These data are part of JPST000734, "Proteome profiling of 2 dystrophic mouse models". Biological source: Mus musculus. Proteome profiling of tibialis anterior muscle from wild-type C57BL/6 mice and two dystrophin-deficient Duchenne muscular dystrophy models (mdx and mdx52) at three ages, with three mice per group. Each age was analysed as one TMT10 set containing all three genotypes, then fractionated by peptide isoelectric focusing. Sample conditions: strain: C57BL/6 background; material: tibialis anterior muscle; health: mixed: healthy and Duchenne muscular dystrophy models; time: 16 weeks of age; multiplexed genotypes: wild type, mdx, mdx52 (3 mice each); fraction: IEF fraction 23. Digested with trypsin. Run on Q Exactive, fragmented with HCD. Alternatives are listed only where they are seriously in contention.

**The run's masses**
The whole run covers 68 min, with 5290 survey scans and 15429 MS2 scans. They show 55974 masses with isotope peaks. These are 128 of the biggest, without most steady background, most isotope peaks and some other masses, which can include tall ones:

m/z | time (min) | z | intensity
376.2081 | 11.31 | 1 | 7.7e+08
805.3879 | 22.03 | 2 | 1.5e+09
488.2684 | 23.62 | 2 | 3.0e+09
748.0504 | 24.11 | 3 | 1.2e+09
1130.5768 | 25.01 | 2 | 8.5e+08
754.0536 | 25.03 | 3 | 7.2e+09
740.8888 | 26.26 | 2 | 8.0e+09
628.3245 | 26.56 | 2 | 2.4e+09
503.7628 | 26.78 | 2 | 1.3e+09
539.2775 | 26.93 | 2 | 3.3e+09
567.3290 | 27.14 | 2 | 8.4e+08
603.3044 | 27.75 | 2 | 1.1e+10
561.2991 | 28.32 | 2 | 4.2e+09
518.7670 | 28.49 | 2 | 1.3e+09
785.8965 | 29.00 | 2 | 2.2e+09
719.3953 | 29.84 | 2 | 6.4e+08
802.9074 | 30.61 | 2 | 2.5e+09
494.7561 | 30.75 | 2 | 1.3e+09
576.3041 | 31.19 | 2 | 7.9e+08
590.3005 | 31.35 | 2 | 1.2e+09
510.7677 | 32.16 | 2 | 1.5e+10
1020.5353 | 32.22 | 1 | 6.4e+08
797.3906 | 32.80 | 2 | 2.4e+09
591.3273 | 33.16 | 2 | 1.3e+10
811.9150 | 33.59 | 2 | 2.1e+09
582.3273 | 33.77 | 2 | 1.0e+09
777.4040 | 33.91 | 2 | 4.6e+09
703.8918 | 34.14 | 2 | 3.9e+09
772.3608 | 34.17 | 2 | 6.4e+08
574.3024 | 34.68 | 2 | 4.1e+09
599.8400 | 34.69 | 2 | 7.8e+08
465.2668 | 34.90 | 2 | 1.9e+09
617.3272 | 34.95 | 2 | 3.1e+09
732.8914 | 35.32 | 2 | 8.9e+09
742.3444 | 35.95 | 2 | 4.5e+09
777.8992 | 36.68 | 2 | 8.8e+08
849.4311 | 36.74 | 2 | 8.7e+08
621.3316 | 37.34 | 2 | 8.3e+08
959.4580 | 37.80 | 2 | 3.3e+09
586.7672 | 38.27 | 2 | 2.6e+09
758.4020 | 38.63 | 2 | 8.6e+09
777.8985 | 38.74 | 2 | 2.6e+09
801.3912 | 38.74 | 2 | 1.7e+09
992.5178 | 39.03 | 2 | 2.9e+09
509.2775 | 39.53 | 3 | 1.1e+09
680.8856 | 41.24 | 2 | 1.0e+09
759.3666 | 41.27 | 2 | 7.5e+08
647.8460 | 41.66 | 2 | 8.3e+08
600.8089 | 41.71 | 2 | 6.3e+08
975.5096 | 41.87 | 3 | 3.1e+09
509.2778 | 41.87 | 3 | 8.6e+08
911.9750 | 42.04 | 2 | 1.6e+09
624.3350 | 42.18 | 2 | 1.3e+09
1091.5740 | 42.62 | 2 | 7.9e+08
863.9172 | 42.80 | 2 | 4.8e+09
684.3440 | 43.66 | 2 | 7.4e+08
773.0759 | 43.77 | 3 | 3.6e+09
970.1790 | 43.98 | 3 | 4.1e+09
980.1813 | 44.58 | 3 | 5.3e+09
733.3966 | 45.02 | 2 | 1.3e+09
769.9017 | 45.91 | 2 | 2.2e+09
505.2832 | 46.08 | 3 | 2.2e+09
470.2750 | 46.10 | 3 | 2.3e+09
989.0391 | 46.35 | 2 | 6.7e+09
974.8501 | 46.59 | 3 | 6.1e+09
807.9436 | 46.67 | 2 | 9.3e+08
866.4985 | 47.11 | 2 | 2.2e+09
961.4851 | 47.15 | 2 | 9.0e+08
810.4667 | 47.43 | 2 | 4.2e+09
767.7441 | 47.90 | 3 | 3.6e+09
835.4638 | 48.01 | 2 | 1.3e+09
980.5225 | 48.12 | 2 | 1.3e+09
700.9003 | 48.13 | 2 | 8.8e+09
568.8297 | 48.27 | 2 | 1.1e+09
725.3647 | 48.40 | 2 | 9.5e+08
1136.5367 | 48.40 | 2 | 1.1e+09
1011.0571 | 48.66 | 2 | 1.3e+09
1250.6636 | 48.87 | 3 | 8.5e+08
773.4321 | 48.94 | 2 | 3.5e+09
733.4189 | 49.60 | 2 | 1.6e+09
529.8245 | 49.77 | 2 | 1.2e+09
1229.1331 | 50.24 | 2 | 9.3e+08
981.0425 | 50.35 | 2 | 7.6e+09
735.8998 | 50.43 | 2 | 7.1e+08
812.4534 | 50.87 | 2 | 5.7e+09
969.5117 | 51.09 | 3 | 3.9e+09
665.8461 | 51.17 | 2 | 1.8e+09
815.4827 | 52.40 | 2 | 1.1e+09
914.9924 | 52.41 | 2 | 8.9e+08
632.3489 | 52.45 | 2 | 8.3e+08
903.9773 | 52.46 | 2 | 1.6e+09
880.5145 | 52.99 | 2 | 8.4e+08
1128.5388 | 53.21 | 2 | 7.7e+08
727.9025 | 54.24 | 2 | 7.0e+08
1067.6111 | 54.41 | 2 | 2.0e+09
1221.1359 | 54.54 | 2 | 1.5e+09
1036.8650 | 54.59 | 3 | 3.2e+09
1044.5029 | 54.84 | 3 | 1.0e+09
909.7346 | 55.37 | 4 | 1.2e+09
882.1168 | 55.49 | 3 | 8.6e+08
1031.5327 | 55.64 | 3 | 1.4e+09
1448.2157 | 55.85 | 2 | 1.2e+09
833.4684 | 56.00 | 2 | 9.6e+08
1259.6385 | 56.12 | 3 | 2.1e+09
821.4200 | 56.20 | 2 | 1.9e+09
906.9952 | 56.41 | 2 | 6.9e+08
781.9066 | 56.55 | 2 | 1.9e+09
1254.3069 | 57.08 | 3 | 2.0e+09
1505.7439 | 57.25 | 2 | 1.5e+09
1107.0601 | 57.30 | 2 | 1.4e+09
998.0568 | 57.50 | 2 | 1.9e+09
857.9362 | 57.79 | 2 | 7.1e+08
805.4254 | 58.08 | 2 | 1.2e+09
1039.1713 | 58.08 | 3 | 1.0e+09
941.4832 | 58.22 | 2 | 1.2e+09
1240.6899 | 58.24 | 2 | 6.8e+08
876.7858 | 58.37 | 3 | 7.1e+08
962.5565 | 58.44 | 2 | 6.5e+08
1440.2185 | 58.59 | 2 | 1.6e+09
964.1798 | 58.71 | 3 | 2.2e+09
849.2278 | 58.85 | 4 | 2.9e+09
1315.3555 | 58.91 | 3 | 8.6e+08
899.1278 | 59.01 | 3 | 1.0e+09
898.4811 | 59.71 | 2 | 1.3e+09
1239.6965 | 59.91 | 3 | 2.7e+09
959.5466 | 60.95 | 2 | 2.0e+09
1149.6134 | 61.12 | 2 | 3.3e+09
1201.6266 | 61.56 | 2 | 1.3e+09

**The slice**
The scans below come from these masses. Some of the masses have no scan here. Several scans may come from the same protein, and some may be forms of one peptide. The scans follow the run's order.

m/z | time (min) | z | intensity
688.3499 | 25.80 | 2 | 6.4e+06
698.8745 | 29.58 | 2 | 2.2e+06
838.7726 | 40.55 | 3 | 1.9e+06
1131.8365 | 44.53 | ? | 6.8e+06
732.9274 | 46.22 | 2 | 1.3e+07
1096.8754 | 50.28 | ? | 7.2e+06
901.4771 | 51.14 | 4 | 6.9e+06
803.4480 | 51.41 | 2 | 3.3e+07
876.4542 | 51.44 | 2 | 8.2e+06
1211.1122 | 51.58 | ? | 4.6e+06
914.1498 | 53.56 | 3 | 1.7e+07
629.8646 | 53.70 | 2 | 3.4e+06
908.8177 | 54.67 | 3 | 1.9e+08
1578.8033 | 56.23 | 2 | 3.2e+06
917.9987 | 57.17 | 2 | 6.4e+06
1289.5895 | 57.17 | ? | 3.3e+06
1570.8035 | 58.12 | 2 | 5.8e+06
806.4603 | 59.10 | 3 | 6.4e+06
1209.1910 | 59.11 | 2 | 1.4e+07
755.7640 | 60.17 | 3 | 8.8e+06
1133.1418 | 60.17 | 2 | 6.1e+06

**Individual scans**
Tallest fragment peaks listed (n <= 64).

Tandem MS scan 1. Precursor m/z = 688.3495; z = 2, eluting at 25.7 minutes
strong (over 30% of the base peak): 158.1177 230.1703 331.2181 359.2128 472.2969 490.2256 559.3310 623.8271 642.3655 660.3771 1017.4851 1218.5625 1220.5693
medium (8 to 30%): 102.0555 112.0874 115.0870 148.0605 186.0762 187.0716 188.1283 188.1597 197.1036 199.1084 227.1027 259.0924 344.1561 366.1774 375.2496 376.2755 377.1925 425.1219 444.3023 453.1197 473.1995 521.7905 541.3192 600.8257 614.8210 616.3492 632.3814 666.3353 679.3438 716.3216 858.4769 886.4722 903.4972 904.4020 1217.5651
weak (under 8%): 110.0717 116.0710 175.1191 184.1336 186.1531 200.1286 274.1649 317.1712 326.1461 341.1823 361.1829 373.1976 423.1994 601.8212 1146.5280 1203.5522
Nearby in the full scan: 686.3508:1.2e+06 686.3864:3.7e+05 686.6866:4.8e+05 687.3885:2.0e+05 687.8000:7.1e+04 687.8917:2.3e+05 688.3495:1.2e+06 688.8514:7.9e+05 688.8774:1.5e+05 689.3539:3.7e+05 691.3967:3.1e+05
Sequence: (tmt)-ELSTPERGEE (99%)
Source protein: Testis-expressed protein 264 homolog (Tex264, E9Q137)
Peak assignments: 230.1703 -> intact tag | 359.2128 -> b1 | 660.3771 -> b4 | 331.2181 -> a1 | 472.2969 -> b2 | 559.3310 -> b3 | 642.3655 -> b4-H2O | 490.2256 -> y4 | 1017.4851 -> y9 | 904.4020 -> y8 | 886.4722 -> b6 | 521.7905 -> b7²⁺ | 716.3216 -> y6 | 148.0605 -> y1 | 227.1027 -> int. PE | 473.1995 -> y4-NH3 | 444.3023 -> a2 | 614.8210 -> b9²⁺ | 632.3814 -> a4 | 187.0716 -> int. GE | 112.0874 -> immonium R-NH3 | 259.0924 -> y2-H2O | 541.3192 -> b3-H2O | 102.0555 -> immonium E | 199.1084 -> int. TP | 679.3438 -> parent-H2O²⁺ | 858.4769 -> a6

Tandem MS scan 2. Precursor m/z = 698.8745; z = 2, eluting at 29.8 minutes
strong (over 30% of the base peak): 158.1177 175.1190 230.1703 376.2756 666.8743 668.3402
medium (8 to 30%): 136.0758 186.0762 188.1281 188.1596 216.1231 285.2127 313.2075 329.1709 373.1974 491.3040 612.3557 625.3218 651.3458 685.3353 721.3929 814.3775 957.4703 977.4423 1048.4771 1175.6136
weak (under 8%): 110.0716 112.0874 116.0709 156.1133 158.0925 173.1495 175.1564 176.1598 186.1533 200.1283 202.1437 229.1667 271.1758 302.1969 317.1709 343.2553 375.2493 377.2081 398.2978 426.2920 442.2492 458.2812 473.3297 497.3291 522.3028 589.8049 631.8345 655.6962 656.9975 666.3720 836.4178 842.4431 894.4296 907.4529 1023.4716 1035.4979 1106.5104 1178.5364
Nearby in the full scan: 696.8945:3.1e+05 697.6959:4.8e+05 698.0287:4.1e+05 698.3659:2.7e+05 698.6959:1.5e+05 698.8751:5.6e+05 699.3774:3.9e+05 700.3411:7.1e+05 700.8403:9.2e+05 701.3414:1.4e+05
Sequence: (tmt)-M(ox)LADTEDK(tmt) (90%)
Source protein: CAP-Gly domain-containing linker protein 1 (Clip1, Q922J3)
Peak assignments: 230.1703 -> intact tag | 666.8743 -> parent-CH4SO²⁺ | 376.2756 -> y1 | 612.3557 -> b4-CH4SO | 721.3929 -> y4 | 957.4703 -> b7-CH4SO | 491.3040 -> y2 | 426.2920 -> b2-CH4SO | 907.4529 -> y6 | 497.3291 -> b3-CH4SO | 842.4431 -> b6-CH4SO | 836.4178 -> y5 | 377.2081 -> b1

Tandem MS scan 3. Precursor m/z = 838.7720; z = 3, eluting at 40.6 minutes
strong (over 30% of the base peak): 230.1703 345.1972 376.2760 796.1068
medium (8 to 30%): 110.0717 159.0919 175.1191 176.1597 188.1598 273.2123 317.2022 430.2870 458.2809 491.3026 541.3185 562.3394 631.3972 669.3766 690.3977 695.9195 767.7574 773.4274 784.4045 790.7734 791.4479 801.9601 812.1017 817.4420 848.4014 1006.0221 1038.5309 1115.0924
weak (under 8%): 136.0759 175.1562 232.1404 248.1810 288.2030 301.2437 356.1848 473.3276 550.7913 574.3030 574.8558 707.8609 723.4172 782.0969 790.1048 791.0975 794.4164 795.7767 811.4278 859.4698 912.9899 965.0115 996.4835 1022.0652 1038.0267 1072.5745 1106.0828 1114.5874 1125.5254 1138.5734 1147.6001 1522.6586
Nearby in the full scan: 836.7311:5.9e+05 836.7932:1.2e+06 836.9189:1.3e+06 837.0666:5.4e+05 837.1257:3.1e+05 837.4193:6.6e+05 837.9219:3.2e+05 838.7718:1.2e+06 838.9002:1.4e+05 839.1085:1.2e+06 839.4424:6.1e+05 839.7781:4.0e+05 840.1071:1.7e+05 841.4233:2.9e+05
Sequence: (tmt)-DLM(ox)QDM(ox)EELK(tmt)TQADK(tmt) (99%)
Source protein: CAP-Gly domain-containing linker protein 1 (Clip1, Q922J3)
Peak assignments: 376.2760 -> y1 | 230.1703 -> intact tag | 345.1972 -> b1 | 784.4045 -> b5-CH4SO | 631.3972 -> y7²⁺ | 458.2809 -> b2 | 430.2870 -> a2 | 562.3394 -> y3 | 791.4479 -> y5 | 817.4420 -> parent-CH4SO³⁺ | 695.9195 -> y8²⁺ | 541.3185 -> b3-CH4SO | 690.3977 -> y4 | 317.2022 -> a1 | 669.3766 -> b4-CH4SO | 848.4014 -> b5 | 491.3026 -> y2 | 574.8558 -> y6²⁺

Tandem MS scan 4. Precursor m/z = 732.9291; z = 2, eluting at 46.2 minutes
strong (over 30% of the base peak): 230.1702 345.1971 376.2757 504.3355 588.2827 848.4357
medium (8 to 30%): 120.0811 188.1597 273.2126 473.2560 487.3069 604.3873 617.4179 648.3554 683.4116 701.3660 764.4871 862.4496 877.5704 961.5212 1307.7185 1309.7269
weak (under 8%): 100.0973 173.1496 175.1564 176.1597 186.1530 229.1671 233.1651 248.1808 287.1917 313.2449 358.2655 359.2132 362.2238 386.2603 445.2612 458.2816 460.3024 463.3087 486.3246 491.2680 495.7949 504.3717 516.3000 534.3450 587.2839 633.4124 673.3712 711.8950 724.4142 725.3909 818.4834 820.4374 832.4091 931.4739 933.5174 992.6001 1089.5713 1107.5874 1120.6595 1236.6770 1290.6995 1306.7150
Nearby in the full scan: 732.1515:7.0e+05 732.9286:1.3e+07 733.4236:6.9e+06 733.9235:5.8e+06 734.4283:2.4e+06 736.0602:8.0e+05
Sequence: (tmt)-DQDIFIQK(tmt) (99%)
Source protein: Biliverdin reductase A (Blvra, Q9CY64)
Peak assignments: 230.1702 -> intact tag | 588.2827 -> b3 | 376.2757 -> y1 | 345.1971 -> b1 | 848.4357 -> b5 | 504.3355 -> y2 | 701.3660 -> b4 | 764.4871 -> y4 | 617.4179 -> y3 | 877.5704 -> y5 | 961.5212 -> b6 | 473.2560 -> b2 | 120.0811 -> immonium F | 487.3069 -> y2-NH3 | 820.4374 -> a5 | 358.2655 -> y1-H2O | 1089.5713 -> b7 | 445.2612 -> a2 | 992.6001 -> y6 | 673.3712 -> a4 | 486.3246 -> y2-H2O | 1120.6595 -> y7 | 724.4142 -> parent-NH3²⁺

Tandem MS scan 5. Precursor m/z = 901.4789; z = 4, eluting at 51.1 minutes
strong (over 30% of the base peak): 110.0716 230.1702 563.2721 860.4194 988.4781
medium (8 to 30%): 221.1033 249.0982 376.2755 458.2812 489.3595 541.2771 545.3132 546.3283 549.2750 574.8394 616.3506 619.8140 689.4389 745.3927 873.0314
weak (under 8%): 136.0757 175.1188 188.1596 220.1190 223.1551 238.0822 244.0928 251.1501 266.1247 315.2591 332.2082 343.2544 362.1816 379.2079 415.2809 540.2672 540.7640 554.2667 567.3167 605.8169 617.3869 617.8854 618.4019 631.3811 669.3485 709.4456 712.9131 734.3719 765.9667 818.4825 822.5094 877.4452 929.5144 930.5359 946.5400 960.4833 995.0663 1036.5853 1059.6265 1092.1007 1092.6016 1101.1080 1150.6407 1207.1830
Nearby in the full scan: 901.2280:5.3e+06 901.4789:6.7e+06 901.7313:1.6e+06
Sequence: (tmt)-LDSAEDQHLVEM(ox)EDTLNK(tmt)LQEAEIK(tmt) selected as M+1 (99%)
Source protein: CAP-Gly domain-containing linker protein 1 (Clip1, Q922J3)
Peak assignments: 110.0716 -> immonium H | 988.4781 -> b7 | 563.2721 -> b8²⁺ | 860.4194 -> b6 | 230.1702 -> intact tag | 376.2755 -> y1 | 458.2812 -> b2 | 489.3595 -> y2 | 619.8140 -> b9²⁺ | 745.3927 -> b5 | 689.4389 -> y4 | 616.3506 -> b4 | 873.0314 -> y11²⁺ | 545.3132 -> b3 | 554.2667 -> b8-H2O²⁺ | 818.4825 -> y5 | 618.4019 -> y3 | 960.4833 -> a7 | 343.2544 -> b1 | 946.5400 -> y6 | 669.3485 -> b10²⁺ | 251.1501 -> int. HL | 822.5094 -> y10²⁺ | 765.9667 -> y9²⁺ | 1059.6265 -> y7 | 995.0663 -> y13²⁺ | 223.1551 -> int. HL-CO | 315.2591 -> a1 | 266.1247 -> int. QH | 244.0928 -> int. DQ | 929.5144 -> y6-NH3 | 379.2079 -> int. QHL

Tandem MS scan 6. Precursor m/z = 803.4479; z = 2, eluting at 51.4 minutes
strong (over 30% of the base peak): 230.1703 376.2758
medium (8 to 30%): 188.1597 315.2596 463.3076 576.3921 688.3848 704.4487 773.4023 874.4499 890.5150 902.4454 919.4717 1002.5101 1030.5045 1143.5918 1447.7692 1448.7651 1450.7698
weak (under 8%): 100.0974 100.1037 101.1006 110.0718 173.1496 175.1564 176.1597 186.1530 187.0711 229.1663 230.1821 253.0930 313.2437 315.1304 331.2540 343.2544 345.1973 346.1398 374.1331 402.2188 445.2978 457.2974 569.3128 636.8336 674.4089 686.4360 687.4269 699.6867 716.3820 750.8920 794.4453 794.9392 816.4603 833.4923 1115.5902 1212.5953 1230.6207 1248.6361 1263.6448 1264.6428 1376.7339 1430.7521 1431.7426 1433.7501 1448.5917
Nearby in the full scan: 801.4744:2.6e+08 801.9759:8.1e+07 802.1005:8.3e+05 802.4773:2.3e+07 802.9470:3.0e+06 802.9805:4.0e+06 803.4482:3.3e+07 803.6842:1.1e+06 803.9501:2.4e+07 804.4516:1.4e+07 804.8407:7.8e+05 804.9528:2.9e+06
Sequence: (tmt)-LD(-h2o)EFGEQLSK(tmt) (80%) or (tmt)-LDE(-h2o)FGEQLSK(tmt) (10%)
Source protein: Sarcoplasmic/endoplasmic reticulum calcium ATPase 1 (Atp2a1, Q8R429) (or a close relative)
Peak assignments, taking the likeliest candidate: 230.1703 -> intact tag | 376.2758 -> y1 | 463.3076 -> y2 | 1030.5045 -> b7 | 902.4454 -> b6 | 688.3848 -> a4 | 874.4499 -> a6 | 576.3921 -> y3 | 704.4487 -> y4 | 773.4023 -> b5 | 890.5150 -> y6 | 1002.5101 -> a7 | 315.2596 -> a1 | 1143.5918 -> b8 | 569.3128 -> b3 | 716.3820 -> b4 | 794.9392 -> parent-NH3²⁺ | 687.4269 -> y4-NH3 | 343.2544 -> b1 | 794.4453 -> parent-H2O²⁺ | 1230.6207 -> b9 | 1115.5902 -> a8 | 816.4603 -> y5-NH3 | 1264.6428 -> y9 isotope | 1263.6448 -> y9 | 833.4923 -> y5 | 445.2978 -> y2-H2O | 686.4360 -> y4-H2O | 187.0711 -> int. GE | 315.1304 -> int. GEQ | 374.1331 -> int. D(-h2o)EF

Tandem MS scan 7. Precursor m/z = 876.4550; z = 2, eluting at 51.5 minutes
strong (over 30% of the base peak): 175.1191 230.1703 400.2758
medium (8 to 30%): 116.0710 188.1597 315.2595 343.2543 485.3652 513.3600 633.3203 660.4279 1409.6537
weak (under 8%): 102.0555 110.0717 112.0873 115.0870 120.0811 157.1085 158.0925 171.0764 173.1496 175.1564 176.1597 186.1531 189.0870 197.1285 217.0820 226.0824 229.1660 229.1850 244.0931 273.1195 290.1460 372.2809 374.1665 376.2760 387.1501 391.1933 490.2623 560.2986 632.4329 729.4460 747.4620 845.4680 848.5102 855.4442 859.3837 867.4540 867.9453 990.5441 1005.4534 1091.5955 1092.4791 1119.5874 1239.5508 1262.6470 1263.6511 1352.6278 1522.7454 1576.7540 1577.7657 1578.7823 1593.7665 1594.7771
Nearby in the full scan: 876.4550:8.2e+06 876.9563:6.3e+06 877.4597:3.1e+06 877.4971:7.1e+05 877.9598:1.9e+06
Sequence: (tmt)-IGIFSENEE(me)VTDR (90%)
Source protein: Sarcoplasmic/endoplasmic reticulum calcium ATPase 1 (Atp2a1, Q8R429)
Peak assignments: 230.1703 -> intact tag | 175.1191 -> y1 | 400.2758 -> b2 | 315.2595 -> a1 | 513.3600 -> b3 | 343.2543 -> b1 | 485.3652 -> a3 | 660.4279 -> b4 | 1409.6537 -> y12 | 633.3203 -> y5 | 1119.5874 -> b8 | 158.0925 -> y1-NH3 | 1239.5508 -> y10 | 990.5441 -> b7 | 747.4620 -> b5 | 273.1195 -> y2-NH3 | 1263.6511 -> b9 isotope | 217.0820 -> int. SE | 120.0811 -> immonium F | 1092.4791 -> y9 | 112.0873 -> immonium R-NH3 | 1262.6470 -> b9 | 387.1501 -> int. NEE(me) | 374.1665 -> y3-NH3 | 226.0824 -> int. EN-H2O | 244.0931 -> int. EN | 391.1933 -> y3 | 632.4329 -> a4 | 157.1085 -> y1-H2O | 490.2623 -> y4 | 867.9453 -> parent-NH3²⁺ | 290.1460 -> y2 | 859.3837 -> y7-NH3 | 1091.5955 -> a8 | 102.0555 -> immonium E | 867.4540 -> parent-H2O²⁺ | 729.4460 -> b5-H2O | 1005.4534 -> y8 | 189.0870 -> int. SE-CO | 1352.6278 -> y11 | 372.2809 -> a2

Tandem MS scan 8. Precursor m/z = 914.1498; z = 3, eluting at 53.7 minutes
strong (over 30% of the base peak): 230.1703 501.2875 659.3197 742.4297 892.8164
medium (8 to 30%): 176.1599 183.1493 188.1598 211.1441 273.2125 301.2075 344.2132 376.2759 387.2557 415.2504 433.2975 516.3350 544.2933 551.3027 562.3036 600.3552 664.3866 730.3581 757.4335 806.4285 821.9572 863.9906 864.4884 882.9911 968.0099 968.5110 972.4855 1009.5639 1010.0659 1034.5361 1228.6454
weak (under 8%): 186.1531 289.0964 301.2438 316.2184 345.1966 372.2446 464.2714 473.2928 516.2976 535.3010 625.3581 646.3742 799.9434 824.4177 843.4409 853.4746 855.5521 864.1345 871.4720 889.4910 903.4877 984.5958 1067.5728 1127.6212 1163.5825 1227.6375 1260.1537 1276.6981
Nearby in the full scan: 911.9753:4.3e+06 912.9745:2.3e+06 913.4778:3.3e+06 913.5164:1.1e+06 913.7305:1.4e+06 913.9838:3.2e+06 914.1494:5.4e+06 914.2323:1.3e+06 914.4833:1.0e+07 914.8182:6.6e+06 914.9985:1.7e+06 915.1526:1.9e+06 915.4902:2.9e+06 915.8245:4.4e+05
Sequence: (tmt)-NAEN(deam)AIEALK(tmt)EYEPEM(ox)GK(tmt) (90%) or (tmt)-NAEN(deam)AIEALK(tmt)EYEP(ox)EMGK(tmt) (5%)
Source protein: Sarcoplasmic/endoplasmic reticulum calcium ATPase 1 (Atp2a1, Q8R429) (or a close relative)
Peak assignments, taking the likeliest candidate: 230.1703 -> intact tag | 659.3197 -> b4 | 742.4297 -> y5-CH4SO | 892.8164 -> parent-CH4SO³⁺ | 344.2132 -> b1 | 544.2933 -> b3 | 376.2759 -> y1 | 516.3350 -> y3-CH4SO | 968.5110 -> b13²⁺ isotope | 433.2975 -> y2 | 415.2504 -> b2 | 821.9572 -> b11²⁺ | 730.3581 -> b5 | 968.0099 -> b13²⁺ | 387.2557 -> a2 | 757.4335 -> b10²⁺ | 1034.5361 -> y7-CH4SO | 806.4285 -> y5 | 972.4855 -> b7 | 316.2184 -> a1 | 516.2976 -> a3 | 903.4877 -> b12²⁺ | 843.4409 -> b6 | 871.4720 -> y6-CH4SO | 1163.5825 -> y8-CH4SO

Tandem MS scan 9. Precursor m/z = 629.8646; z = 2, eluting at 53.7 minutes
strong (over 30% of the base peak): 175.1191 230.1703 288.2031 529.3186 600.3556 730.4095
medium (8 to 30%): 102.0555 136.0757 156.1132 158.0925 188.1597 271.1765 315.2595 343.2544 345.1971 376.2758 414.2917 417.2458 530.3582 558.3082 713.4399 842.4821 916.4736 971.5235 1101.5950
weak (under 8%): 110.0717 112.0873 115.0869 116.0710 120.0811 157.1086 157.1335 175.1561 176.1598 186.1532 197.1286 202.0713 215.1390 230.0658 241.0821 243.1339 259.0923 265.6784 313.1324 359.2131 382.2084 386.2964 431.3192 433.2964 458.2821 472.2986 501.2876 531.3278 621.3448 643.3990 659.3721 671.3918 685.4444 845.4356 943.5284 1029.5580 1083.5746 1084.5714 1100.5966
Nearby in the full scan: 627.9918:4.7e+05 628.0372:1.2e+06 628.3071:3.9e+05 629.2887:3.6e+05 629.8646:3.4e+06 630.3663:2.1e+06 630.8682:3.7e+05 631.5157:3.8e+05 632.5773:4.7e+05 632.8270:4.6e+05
Sequence: (tmt)-LADALQ(deam)ELR (99%)
Source protein: Prelamin-A/C (Lmna, P48678)
Peak assignments: 230.1703 -> intact tag | 288.2031 -> y2 | 175.1191 -> y1 | 529.3186 -> b3 | 730.4095 -> y6 | 600.3556 -> b4 | 343.2544 -> b1 | 842.4821 -> b6 | 713.4399 -> b5 | 158.0925 -> y1-NH3 | 971.5235 -> b7 | 102.0555 -> immonium E | 315.2595 -> a1 | 414.2917 -> b2 | 417.2458 -> y3 | 271.1765 -> y2-NH3 | 916.4736 -> y8 | 112.0873 -> immonium R-NH3 | 621.3448 -> parent-NH3²⁺ | 243.1339 -> int. LQ(deam) | 259.0923 -> int. Q(deam)E | 157.1086 -> y1-H2O | 845.4356 -> y7 | 685.4444 -> a5 | 215.1390 -> int. LQ(deam)-CO | 943.5284 -> a7 | 659.3721 -> y5 | 241.0821 -> int. Q(deam)E-H2O | 386.2964 -> a2

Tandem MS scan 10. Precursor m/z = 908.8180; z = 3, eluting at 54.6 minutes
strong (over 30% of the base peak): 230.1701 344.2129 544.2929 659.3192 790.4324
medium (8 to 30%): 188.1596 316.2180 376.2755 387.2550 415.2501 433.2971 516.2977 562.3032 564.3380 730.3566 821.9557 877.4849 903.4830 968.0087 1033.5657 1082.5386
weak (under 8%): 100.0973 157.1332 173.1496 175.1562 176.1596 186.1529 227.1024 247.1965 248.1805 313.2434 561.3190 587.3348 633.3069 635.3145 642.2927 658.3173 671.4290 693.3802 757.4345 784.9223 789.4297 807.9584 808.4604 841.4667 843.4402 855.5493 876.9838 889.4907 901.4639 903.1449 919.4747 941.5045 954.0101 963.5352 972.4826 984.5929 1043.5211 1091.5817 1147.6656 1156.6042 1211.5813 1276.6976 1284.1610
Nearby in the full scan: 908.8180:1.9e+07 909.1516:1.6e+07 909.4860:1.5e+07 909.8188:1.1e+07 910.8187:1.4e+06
Compared with scan 8, this peptide measures about 16.00 Da lighter. The peaks in common include scan 8's b6, b7, b10²⁺, b11²⁺, b12²⁺, b13²⁺, y1 and y2. Moved by the same mass: scan 8's y5 to 790.4324.
Sequence: (tmt)-NAEN(deam)AIEALK(tmt)EYEPEMGK(tmt) (99%)
Source protein: Sarcoplasmic/endoplasmic reticulum calcium ATPase 1 (Atp2a1, Q8R429) (or a close relative)
Peak assignments: 659.3192 -> b4 | 230.1701 -> intact tag | 790.4324 -> y5 | 344.2129 -> b1 | 544.2929 -> b3 | 564.3380 -> y3 | 433.2971 -> y2 | 415.2501 -> b2 | 1033.5657 -> y14²⁺ | 387.2550 -> a2 | 730.3566 -> b5 | 376.2755 -> y1 | 821.9557 -> b11²⁺ | 316.2180 -> a1 | 516.2977 -> a3 | 903.4830 -> b12²⁺ | 877.4849 -> y11²⁺ isotope | 1082.5386 -> y7 | 968.0087 -> b13²⁺ | 919.4747 -> y6 | 972.4826 -> b7 | 876.9838 -> y11²⁺ | 1211.5813 -> y8 | 757.4345 -> b10²⁺ | 843.4402 -> b6 | 901.4639 -> y6-H2O | 642.2927 -> b4-NH3 | 784.9223 -> y9²⁺ | 1043.5211 -> b8 | 693.3802 -> y4 | 227.1024 -> int. EP | 1156.6042 -> b9 | 841.4667 -> y10²⁺ | 671.4290 -> int. EALK(tmt) | 903.1449 -> parent-NH3³⁺ | 941.5045 -> y12²⁺

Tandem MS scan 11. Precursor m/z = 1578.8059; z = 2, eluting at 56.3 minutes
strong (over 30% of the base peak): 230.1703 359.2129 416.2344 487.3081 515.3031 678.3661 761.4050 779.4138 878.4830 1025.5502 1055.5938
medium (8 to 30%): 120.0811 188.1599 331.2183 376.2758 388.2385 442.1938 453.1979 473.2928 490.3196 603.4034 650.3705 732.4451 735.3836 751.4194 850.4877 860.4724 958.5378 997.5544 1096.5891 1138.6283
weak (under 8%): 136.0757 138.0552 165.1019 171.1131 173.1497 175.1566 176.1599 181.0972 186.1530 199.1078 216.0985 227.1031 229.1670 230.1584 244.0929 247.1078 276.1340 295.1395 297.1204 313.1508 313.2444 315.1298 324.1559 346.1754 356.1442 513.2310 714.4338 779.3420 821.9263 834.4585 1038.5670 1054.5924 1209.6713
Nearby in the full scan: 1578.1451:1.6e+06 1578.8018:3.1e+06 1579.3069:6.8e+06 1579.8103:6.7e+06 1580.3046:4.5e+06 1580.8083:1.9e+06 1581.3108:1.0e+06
Sequence: (tmt)-EGVYTVFAPTNEAFQAM(ox)PPEELNK(tmt) (99%)
Source protein: Transforming growth factor-beta-induced protein ig-h3 (Tgfbi, P82198)
Peak assignments: 230.1703 -> intact tag | 416.2344 -> b2 | 515.3031 -> b3 | 487.3081 -> a3 | 1055.5938 -> y7 | 678.3661 -> b4 | 779.4138 -> b5 | 878.4830 -> b6 | 359.2129 -> b1 | 1025.5502 -> b7 | 761.4050 -> b5-H2O | 376.2758 -> y1 | 331.2183 -> a1 | 490.3196 -> y2 | 1096.5891 -> b8 | 860.4724 -> b6-H2O | 603.4034 -> y3 | 650.3705 -> a4 | 751.4194 -> a5 | 120.0811 -> immonium F | 850.4877 -> a6 | 958.5378 -> y6 | 997.5544 -> a7 | 732.4451 -> y4 | 473.2928 -> y2-NH3 | 388.2385 -> a2 | 1138.6283 -> y8-CH4SO | 453.1979 -> int. PPEE | 442.1938 -> int. PTNE | 513.2310 -> int. PTNEA | 136.0757 -> immonium Y | 227.1031 -> int. PE | 181.0972 -> int. PT-H2O | 315.1298 -> int. NEA | 1038.5670 -> y7-NH3 | 313.1508 -> int. PTN | 199.1078 -> int. PT | 244.0929 -> int. NE | 1209.6713 -> y9-CH4SO | 295.1395 -> int. PTN-H2O | 324.1559 -> int. PPE | 216.0985 -> int. TN | 297.1204 -> int. NEA-H2O | 356.1442 -> int. PEE | 714.4338 -> y4-H2O | 171.1131 -> int. PT-CO | 276.1340 -> int. FQ

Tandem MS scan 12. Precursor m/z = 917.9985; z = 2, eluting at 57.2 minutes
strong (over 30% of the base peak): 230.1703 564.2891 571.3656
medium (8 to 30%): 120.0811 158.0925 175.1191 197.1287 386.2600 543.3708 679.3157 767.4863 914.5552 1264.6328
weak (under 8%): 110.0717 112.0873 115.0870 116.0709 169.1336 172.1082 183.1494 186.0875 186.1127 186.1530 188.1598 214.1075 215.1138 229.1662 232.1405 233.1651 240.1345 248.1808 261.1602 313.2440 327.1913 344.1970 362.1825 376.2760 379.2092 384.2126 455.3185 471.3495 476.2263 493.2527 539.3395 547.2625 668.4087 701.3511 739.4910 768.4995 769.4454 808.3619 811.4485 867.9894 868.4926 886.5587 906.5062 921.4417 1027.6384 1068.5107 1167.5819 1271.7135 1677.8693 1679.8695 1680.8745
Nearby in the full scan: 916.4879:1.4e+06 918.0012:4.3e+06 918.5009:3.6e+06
Sequence: (tmt)-IK(succ)PVFIEDANFGR (90%)
Source protein: Voltage-dependent calcium channel subunit alpha-2/delta-1 (Cacna2d1, O08532)
Peak assignments: 230.1703 -> intact tag | 564.2891 -> y5 | 571.3656 -> b2 | 1264.6328 -> y11 | 120.0811 -> immonium F | 175.1191 -> y1 | 543.3708 -> a2 | 679.3157 -> y6 | 767.4863 -> b4 | 158.0925 -> y1-NH3 | 197.1287 -> int. PV | 914.5552 -> b5 | 344.1970 -> int. PVF | 169.1336 -> int. PV-CO | 362.1825 -> y3-NH3 | 186.0875 -> int. AN | 1068.5107 -> y9 | 476.2263 -> y4-NH3 | 739.4910 -> a4 | 233.1651 -> int. FI-CO | 215.1138 -> y2-NH3 | 112.0873 -> immonium R-NH3 | 379.2092 -> y3 | 1271.7135 -> b8 | 701.3511 -> int. PVFIED | 921.4417 -> y8 | 493.2527 -> y4 | 232.1405 -> y2 | 547.2625 -> y5-NH3 | 886.5587 -> a5 | 1027.6384 -> b6 | 808.3619 -> y7 | 1167.5819 -> y10 | 261.1602 -> int. FI

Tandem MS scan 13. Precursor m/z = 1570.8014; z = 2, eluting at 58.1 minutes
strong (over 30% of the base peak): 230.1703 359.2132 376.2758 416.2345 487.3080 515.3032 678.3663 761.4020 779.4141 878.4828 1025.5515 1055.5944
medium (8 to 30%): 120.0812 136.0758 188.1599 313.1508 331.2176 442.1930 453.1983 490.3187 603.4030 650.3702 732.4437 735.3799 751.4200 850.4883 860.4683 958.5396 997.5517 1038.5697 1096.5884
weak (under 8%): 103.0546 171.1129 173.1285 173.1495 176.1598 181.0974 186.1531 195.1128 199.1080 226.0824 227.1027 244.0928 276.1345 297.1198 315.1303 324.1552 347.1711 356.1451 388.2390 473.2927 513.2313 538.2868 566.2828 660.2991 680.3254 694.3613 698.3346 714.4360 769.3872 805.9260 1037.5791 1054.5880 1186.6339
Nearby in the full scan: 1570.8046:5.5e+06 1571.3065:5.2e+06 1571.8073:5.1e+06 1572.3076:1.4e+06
Compared with scan 11, this peptide measures about 16.01 Da lighter. The peaks in common include that scan's b7, b8, y1, y2, y3, y4, y6 and y7.
Sequence: (tmt)-EGVYTVFAPTNEAFQAMPPEELNK(tmt) (99%)
Source protein: Transforming growth factor-beta-induced protein ig-h3 (Tgfbi, P82198)
Peak assignments: 230.1703 -> intact tag | 1055.5944 -> y7 | 515.3032 -> b3 | 416.2345 -> b2 | 487.3080 -> a3 | 779.4141 -> b5 | 678.3663 -> b4 | 878.4828 -> b6 | 359.2132 -> b1 | 1025.5515 -> b7 | 761.4020 -> b5-H2O | 376.2758 -> y1 | 490.3187 -> y2 | 1096.5884 -> b8 | 603.4030 -> y3 | 120.0812 -> immonium F | 860.4683 -> b6-H2O | 331.2176 -> a1 | 650.3702 -> a4 | 850.4883 -> a6 | 751.4200 -> a5 | 958.5396 -> y6 | 732.4437 -> y4 | 442.1930 -> int. PTNE | 453.1983 -> int. PPEE | 313.1508 -> int. PTN | 1038.5697 -> y7-NH3 | 136.0758 -> immonium Y | 997.5517 -> a7 | 199.1080 -> int. PT | 181.0974 -> int. PT-H2O | 513.2313 -> int. PTNEA | 227.1027 -> int. PE | 473.2927 -> y2-NH3 | 244.0928 -> int. NE | 388.2390 -> a2 | 315.1303 -> int. NEA | 356.1451 -> int. PEE | 1186.6339 -> y8 | 297.1198 -> int. NEA-H2O | 680.3254 -> int. PPEELN | 566.2828 -> int. PPEEL | 1037.5791 -> y7-H2O | 171.1129 -> int. PT-CO | 347.1711 -> int. AFQ | 195.1128 -> int. PP | 324.1552 -> int. PPE | 276.1345 -> int. FQ | 714.4360 -> y4-H2O | 226.0824 -> int. NE-H2O | 660.2991 -> int. PTNEAF

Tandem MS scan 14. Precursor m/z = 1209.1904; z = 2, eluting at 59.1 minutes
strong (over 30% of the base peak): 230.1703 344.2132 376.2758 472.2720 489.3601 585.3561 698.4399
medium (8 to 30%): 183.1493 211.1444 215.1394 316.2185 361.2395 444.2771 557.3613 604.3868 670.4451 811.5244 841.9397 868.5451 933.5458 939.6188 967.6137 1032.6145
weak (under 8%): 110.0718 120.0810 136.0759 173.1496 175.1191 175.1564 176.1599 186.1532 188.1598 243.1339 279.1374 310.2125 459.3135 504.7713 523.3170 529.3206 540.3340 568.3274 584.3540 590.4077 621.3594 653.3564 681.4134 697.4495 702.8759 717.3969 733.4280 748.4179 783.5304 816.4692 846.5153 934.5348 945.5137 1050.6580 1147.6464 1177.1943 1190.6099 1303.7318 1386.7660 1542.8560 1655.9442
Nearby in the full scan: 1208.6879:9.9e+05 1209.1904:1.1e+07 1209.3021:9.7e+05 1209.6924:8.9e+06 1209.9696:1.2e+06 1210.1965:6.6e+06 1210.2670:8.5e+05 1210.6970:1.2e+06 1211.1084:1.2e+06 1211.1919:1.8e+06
Sequence: (tmt)-NQLILGVM(ox)GVDVSLEDIK(tmt) (99%)
Source protein: Voltage-dependent calcium channel subunit alpha-2/delta-1 (Cacna2d1, O08532)
Peak assignments: 585.3561 -> b3 | 472.2720 -> b2 | 489.3601 -> y2 | 698.4399 -> b4 | 230.1703 -> intact tag | 376.2758 -> y1 | 344.2132 -> b1 | 811.5244 -> b5 | 444.2771 -> a2 | 557.3613 -> a3 | 868.5451 -> b6 | 604.3868 -> y3 | 670.4451 -> a4 | 967.6137 -> b7 | 1032.6145 -> y7 | 316.2185 -> a1 | 933.5458 -> y6 | 215.1394 -> int. LE-CO | 939.6188 -> a7 | 733.4280 -> y4 | 1386.7660 -> y11-CH4SO | 846.5153 -> y5 | 1303.7318 -> y10 | 1542.8560 -> y13-CH4SO | 681.4134 -> b4-NH3 | 1177.1943 -> parent-CH4SO²⁺ | 568.3274 -> b3-NH3 | 783.5304 -> a5 | 1050.6580 -> b8-CH4SO | 243.1339 -> int. LE | 1147.6464 -> y8 | 1655.9442 -> y14-CH4SO

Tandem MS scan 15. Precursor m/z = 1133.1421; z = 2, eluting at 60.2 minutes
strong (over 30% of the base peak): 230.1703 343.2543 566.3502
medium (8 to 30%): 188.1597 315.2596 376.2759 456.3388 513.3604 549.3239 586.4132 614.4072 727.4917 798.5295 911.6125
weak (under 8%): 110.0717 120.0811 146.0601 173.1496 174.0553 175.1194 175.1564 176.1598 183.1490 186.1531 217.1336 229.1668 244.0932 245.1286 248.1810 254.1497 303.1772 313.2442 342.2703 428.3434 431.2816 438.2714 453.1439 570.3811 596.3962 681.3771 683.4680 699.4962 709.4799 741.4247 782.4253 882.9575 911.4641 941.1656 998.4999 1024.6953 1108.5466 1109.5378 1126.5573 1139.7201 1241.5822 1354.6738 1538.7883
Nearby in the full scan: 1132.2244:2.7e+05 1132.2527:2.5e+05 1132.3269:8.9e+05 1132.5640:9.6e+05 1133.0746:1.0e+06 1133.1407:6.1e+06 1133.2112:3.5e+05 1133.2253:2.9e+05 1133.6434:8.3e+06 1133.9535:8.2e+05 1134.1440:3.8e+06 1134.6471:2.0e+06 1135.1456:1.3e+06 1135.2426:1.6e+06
Sequence: (tmt)-ILGTLALIDQSETDW(kyn)K(tmt) (90%)
Source protein: Inorganic pyrophosphatase 2, mitochondrial (Ppa2, Q91VM9)
Peak assignments: 230.1703 -> intact tag | 566.3502 -> y2 | 343.2543 -> b1 | 315.2596 -> a1 | 798.5295 -> b6 | 614.4072 -> b4 | 376.2759 -> y1 | 456.3388 -> b2 | 727.4917 -> b5 | 513.3604 -> b3 | 549.3239 -> y2-NH3 | 911.6125 -> b7 | 586.4132 -> a4 | 596.3962 -> b4-H2O | 782.4253 -> y4 | 709.4799 -> b5-H2O | 681.3771 -> y3 | 1109.5378 -> y7-NH3 | 699.4962 -> a5 | 1241.5822 -> y8 | 428.3434 -> a2 | 998.4999 -> y6 | 1139.7201 -> b9 | 1126.5573 -> y7 | 1354.6738 -> y9 | 1024.6953 -> b8 | 1108.5466 -> y7-H2O | 911.4641 -> y5 | 1538.7883 -> y11 | 244.0932 -> int. DQ

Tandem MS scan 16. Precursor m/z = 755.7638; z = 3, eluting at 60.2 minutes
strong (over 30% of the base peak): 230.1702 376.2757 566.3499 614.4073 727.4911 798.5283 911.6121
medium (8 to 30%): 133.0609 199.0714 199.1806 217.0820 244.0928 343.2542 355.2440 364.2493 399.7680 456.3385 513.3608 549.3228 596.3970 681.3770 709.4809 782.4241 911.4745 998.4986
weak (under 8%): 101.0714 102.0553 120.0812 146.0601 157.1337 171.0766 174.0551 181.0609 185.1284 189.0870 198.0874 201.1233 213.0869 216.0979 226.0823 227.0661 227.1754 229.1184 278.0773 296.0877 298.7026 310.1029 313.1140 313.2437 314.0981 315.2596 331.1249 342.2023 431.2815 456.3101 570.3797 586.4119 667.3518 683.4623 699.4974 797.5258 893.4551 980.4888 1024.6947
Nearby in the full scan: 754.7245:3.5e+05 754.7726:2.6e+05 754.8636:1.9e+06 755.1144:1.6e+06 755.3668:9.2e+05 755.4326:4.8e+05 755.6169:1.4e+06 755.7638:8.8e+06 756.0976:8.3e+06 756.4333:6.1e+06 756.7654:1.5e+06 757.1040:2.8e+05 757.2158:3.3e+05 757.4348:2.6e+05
The same neutral mass as scan 15, at another charge and at about the same time. Recurring here: scan 15's b7, b8, y1, y2, y3, y4, y5 and y6.
Sequence: (tmt)-ILGTLALIDQSETDW(kyn)K(tmt) (90%)
Source protein: Inorganic pyrophosphatase 2, mitochondrial (Ppa2, Q91VM9)
Peak assignments: 798.5283 -> b6 | 727.4911 -> b5 | 566.3499 -> y2 | 376.2757 -> y1 | 614.4073 -> b4 | 230.1702 -> intact tag | 911.6121 -> b7 | 596.3970 -> b4-H2O | 782.4241 -> y4 | 681.3770 -> y3 | 244.0928 -> int. DQ | 343.2542 -> b1 | 549.3228 -> y2-NH3 | 709.4809 -> b5-H2O | 456.3385 -> b2 | 199.1806 -> int. LI-CO | 998.4986 -> y6 | 513.3608 -> b3 | 217.0820 -> int. SE | 911.4745 -> y5 | 199.0714 -> int. SE-H2O | 315.2596 -> a1 | 229.1184 -> int. ID | 313.1140 -> int. DQS-H2O | 189.0870 -> int. SE-CO | 198.0874 -> int. QS-H2O | 227.1754 -> int. LI | 157.1337 -> int. LA-CO | 185.1284 -> int. LA | 586.4119 -> a4 | 101.0714 -> immonium Q | 699.4974 -> a5 | 331.1249 -> int. DQS | 216.0979 -> int. QS | 342.2023 -> int. LID | 1024.6947 -> b8 | 980.4888 -> y6-H2O | 893.4551 -> y5-H2O | 201.1233 -> int. ID-CO | 102.0553 -> immonium E

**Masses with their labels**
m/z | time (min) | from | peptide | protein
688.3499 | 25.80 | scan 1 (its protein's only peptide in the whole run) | (tmt)-ELSTPERGEE | Tex264 (rests on one peptide)
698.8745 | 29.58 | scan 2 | (tmt)-M(ox)LADTEDK(tmt) | Clip1
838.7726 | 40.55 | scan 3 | (tmt)-DLM(ox)QDM(ox)EELK(tmt)TQADK(tmt) | Clip1
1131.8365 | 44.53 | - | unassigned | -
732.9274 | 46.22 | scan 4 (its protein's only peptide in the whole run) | (tmt)-DQDIFIQK(tmt) | Blvra (rests on one peptide)
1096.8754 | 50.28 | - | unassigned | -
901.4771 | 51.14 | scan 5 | (tmt)-LDSAEDQHLVEM(ox)EDTLNK(tmt)LQEAEIK(tmt) selected as M+1 | Clip1
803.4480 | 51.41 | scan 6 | (tmt)-LD(-h2o)EFGEQLSK(tmt) (site uncertain) | Atp2a1 (or a close relative)
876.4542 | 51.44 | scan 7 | (tmt)-IGIFSENEE(me)VTDR | Atp2a1
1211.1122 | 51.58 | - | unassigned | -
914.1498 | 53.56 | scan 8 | (tmt)-NAEN(deam)AIEALK(tmt)EYEPEM(ox)GK(tmt) (site uncertain) | Atp2a1 (or a close relative)
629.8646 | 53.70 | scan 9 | (tmt)-LADALQ(deam)ELR | Lmna
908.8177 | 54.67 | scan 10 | (tmt)-NAEN(deam)AIEALK(tmt)EYEPEMGK(tmt) | Atp2a1 (or a close relative)
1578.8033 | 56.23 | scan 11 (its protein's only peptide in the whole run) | (tmt)-EGVYTVFAPTNEAFQAM(ox)PPEELNK(tmt) | Tgfbi (rests on one peptide)
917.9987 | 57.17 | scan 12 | (tmt)-IK(succ)PVFIEDANFGR | Cacna2d1
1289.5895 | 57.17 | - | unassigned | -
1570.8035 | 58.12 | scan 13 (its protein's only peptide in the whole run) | (tmt)-EGVYTVFAPTNEAFQAMPPEELNK(tmt) | Tgfbi (rests on one peptide)
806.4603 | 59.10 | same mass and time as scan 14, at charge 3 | (tmt)-NQLILGVM(ox)GVDVSLEDIK(tmt) | Cacna2d1
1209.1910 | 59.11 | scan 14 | (tmt)-NQLILGVM(ox)GVDVSLEDIK(tmt) | Cacna2d1
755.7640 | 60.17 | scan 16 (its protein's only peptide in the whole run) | (tmt)-ILGTLALIDQSETDW(kyn)K(tmt) | Ppa2 (rests on one peptide)
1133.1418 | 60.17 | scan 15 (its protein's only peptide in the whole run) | (tmt)-ILGTLALIDQSETDW(kyn)K(tmt) | Ppa2 (rests on one peptide)

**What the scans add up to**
- Scans 2, 3 and 5: 3 peptides of CAP-Gly domain-containing linker protein 1 (Clip1, Q922J3). These scans cover residues 670-694, 1003-1010 and 1020-1034 of its 1391 residues.
- Scans 6, 7, 8 and 10: 3 peptides of Sarcoplasmic/endoplasmic reticulum calcium ATPase 1 (Atp2a1, Q8R429). These scans cover residues 111-128, 253-262 and 639-651 of its 994 residues. 2 of the peptides could also come from a close relative.
- Scans 12 and 14: 2 peptides of Voltage-dependent calcium channel subunit alpha-2/delta-1 (Cacna2d1, O08532). These scans cover residues 145-157 and 481-498 of its 1103 residues.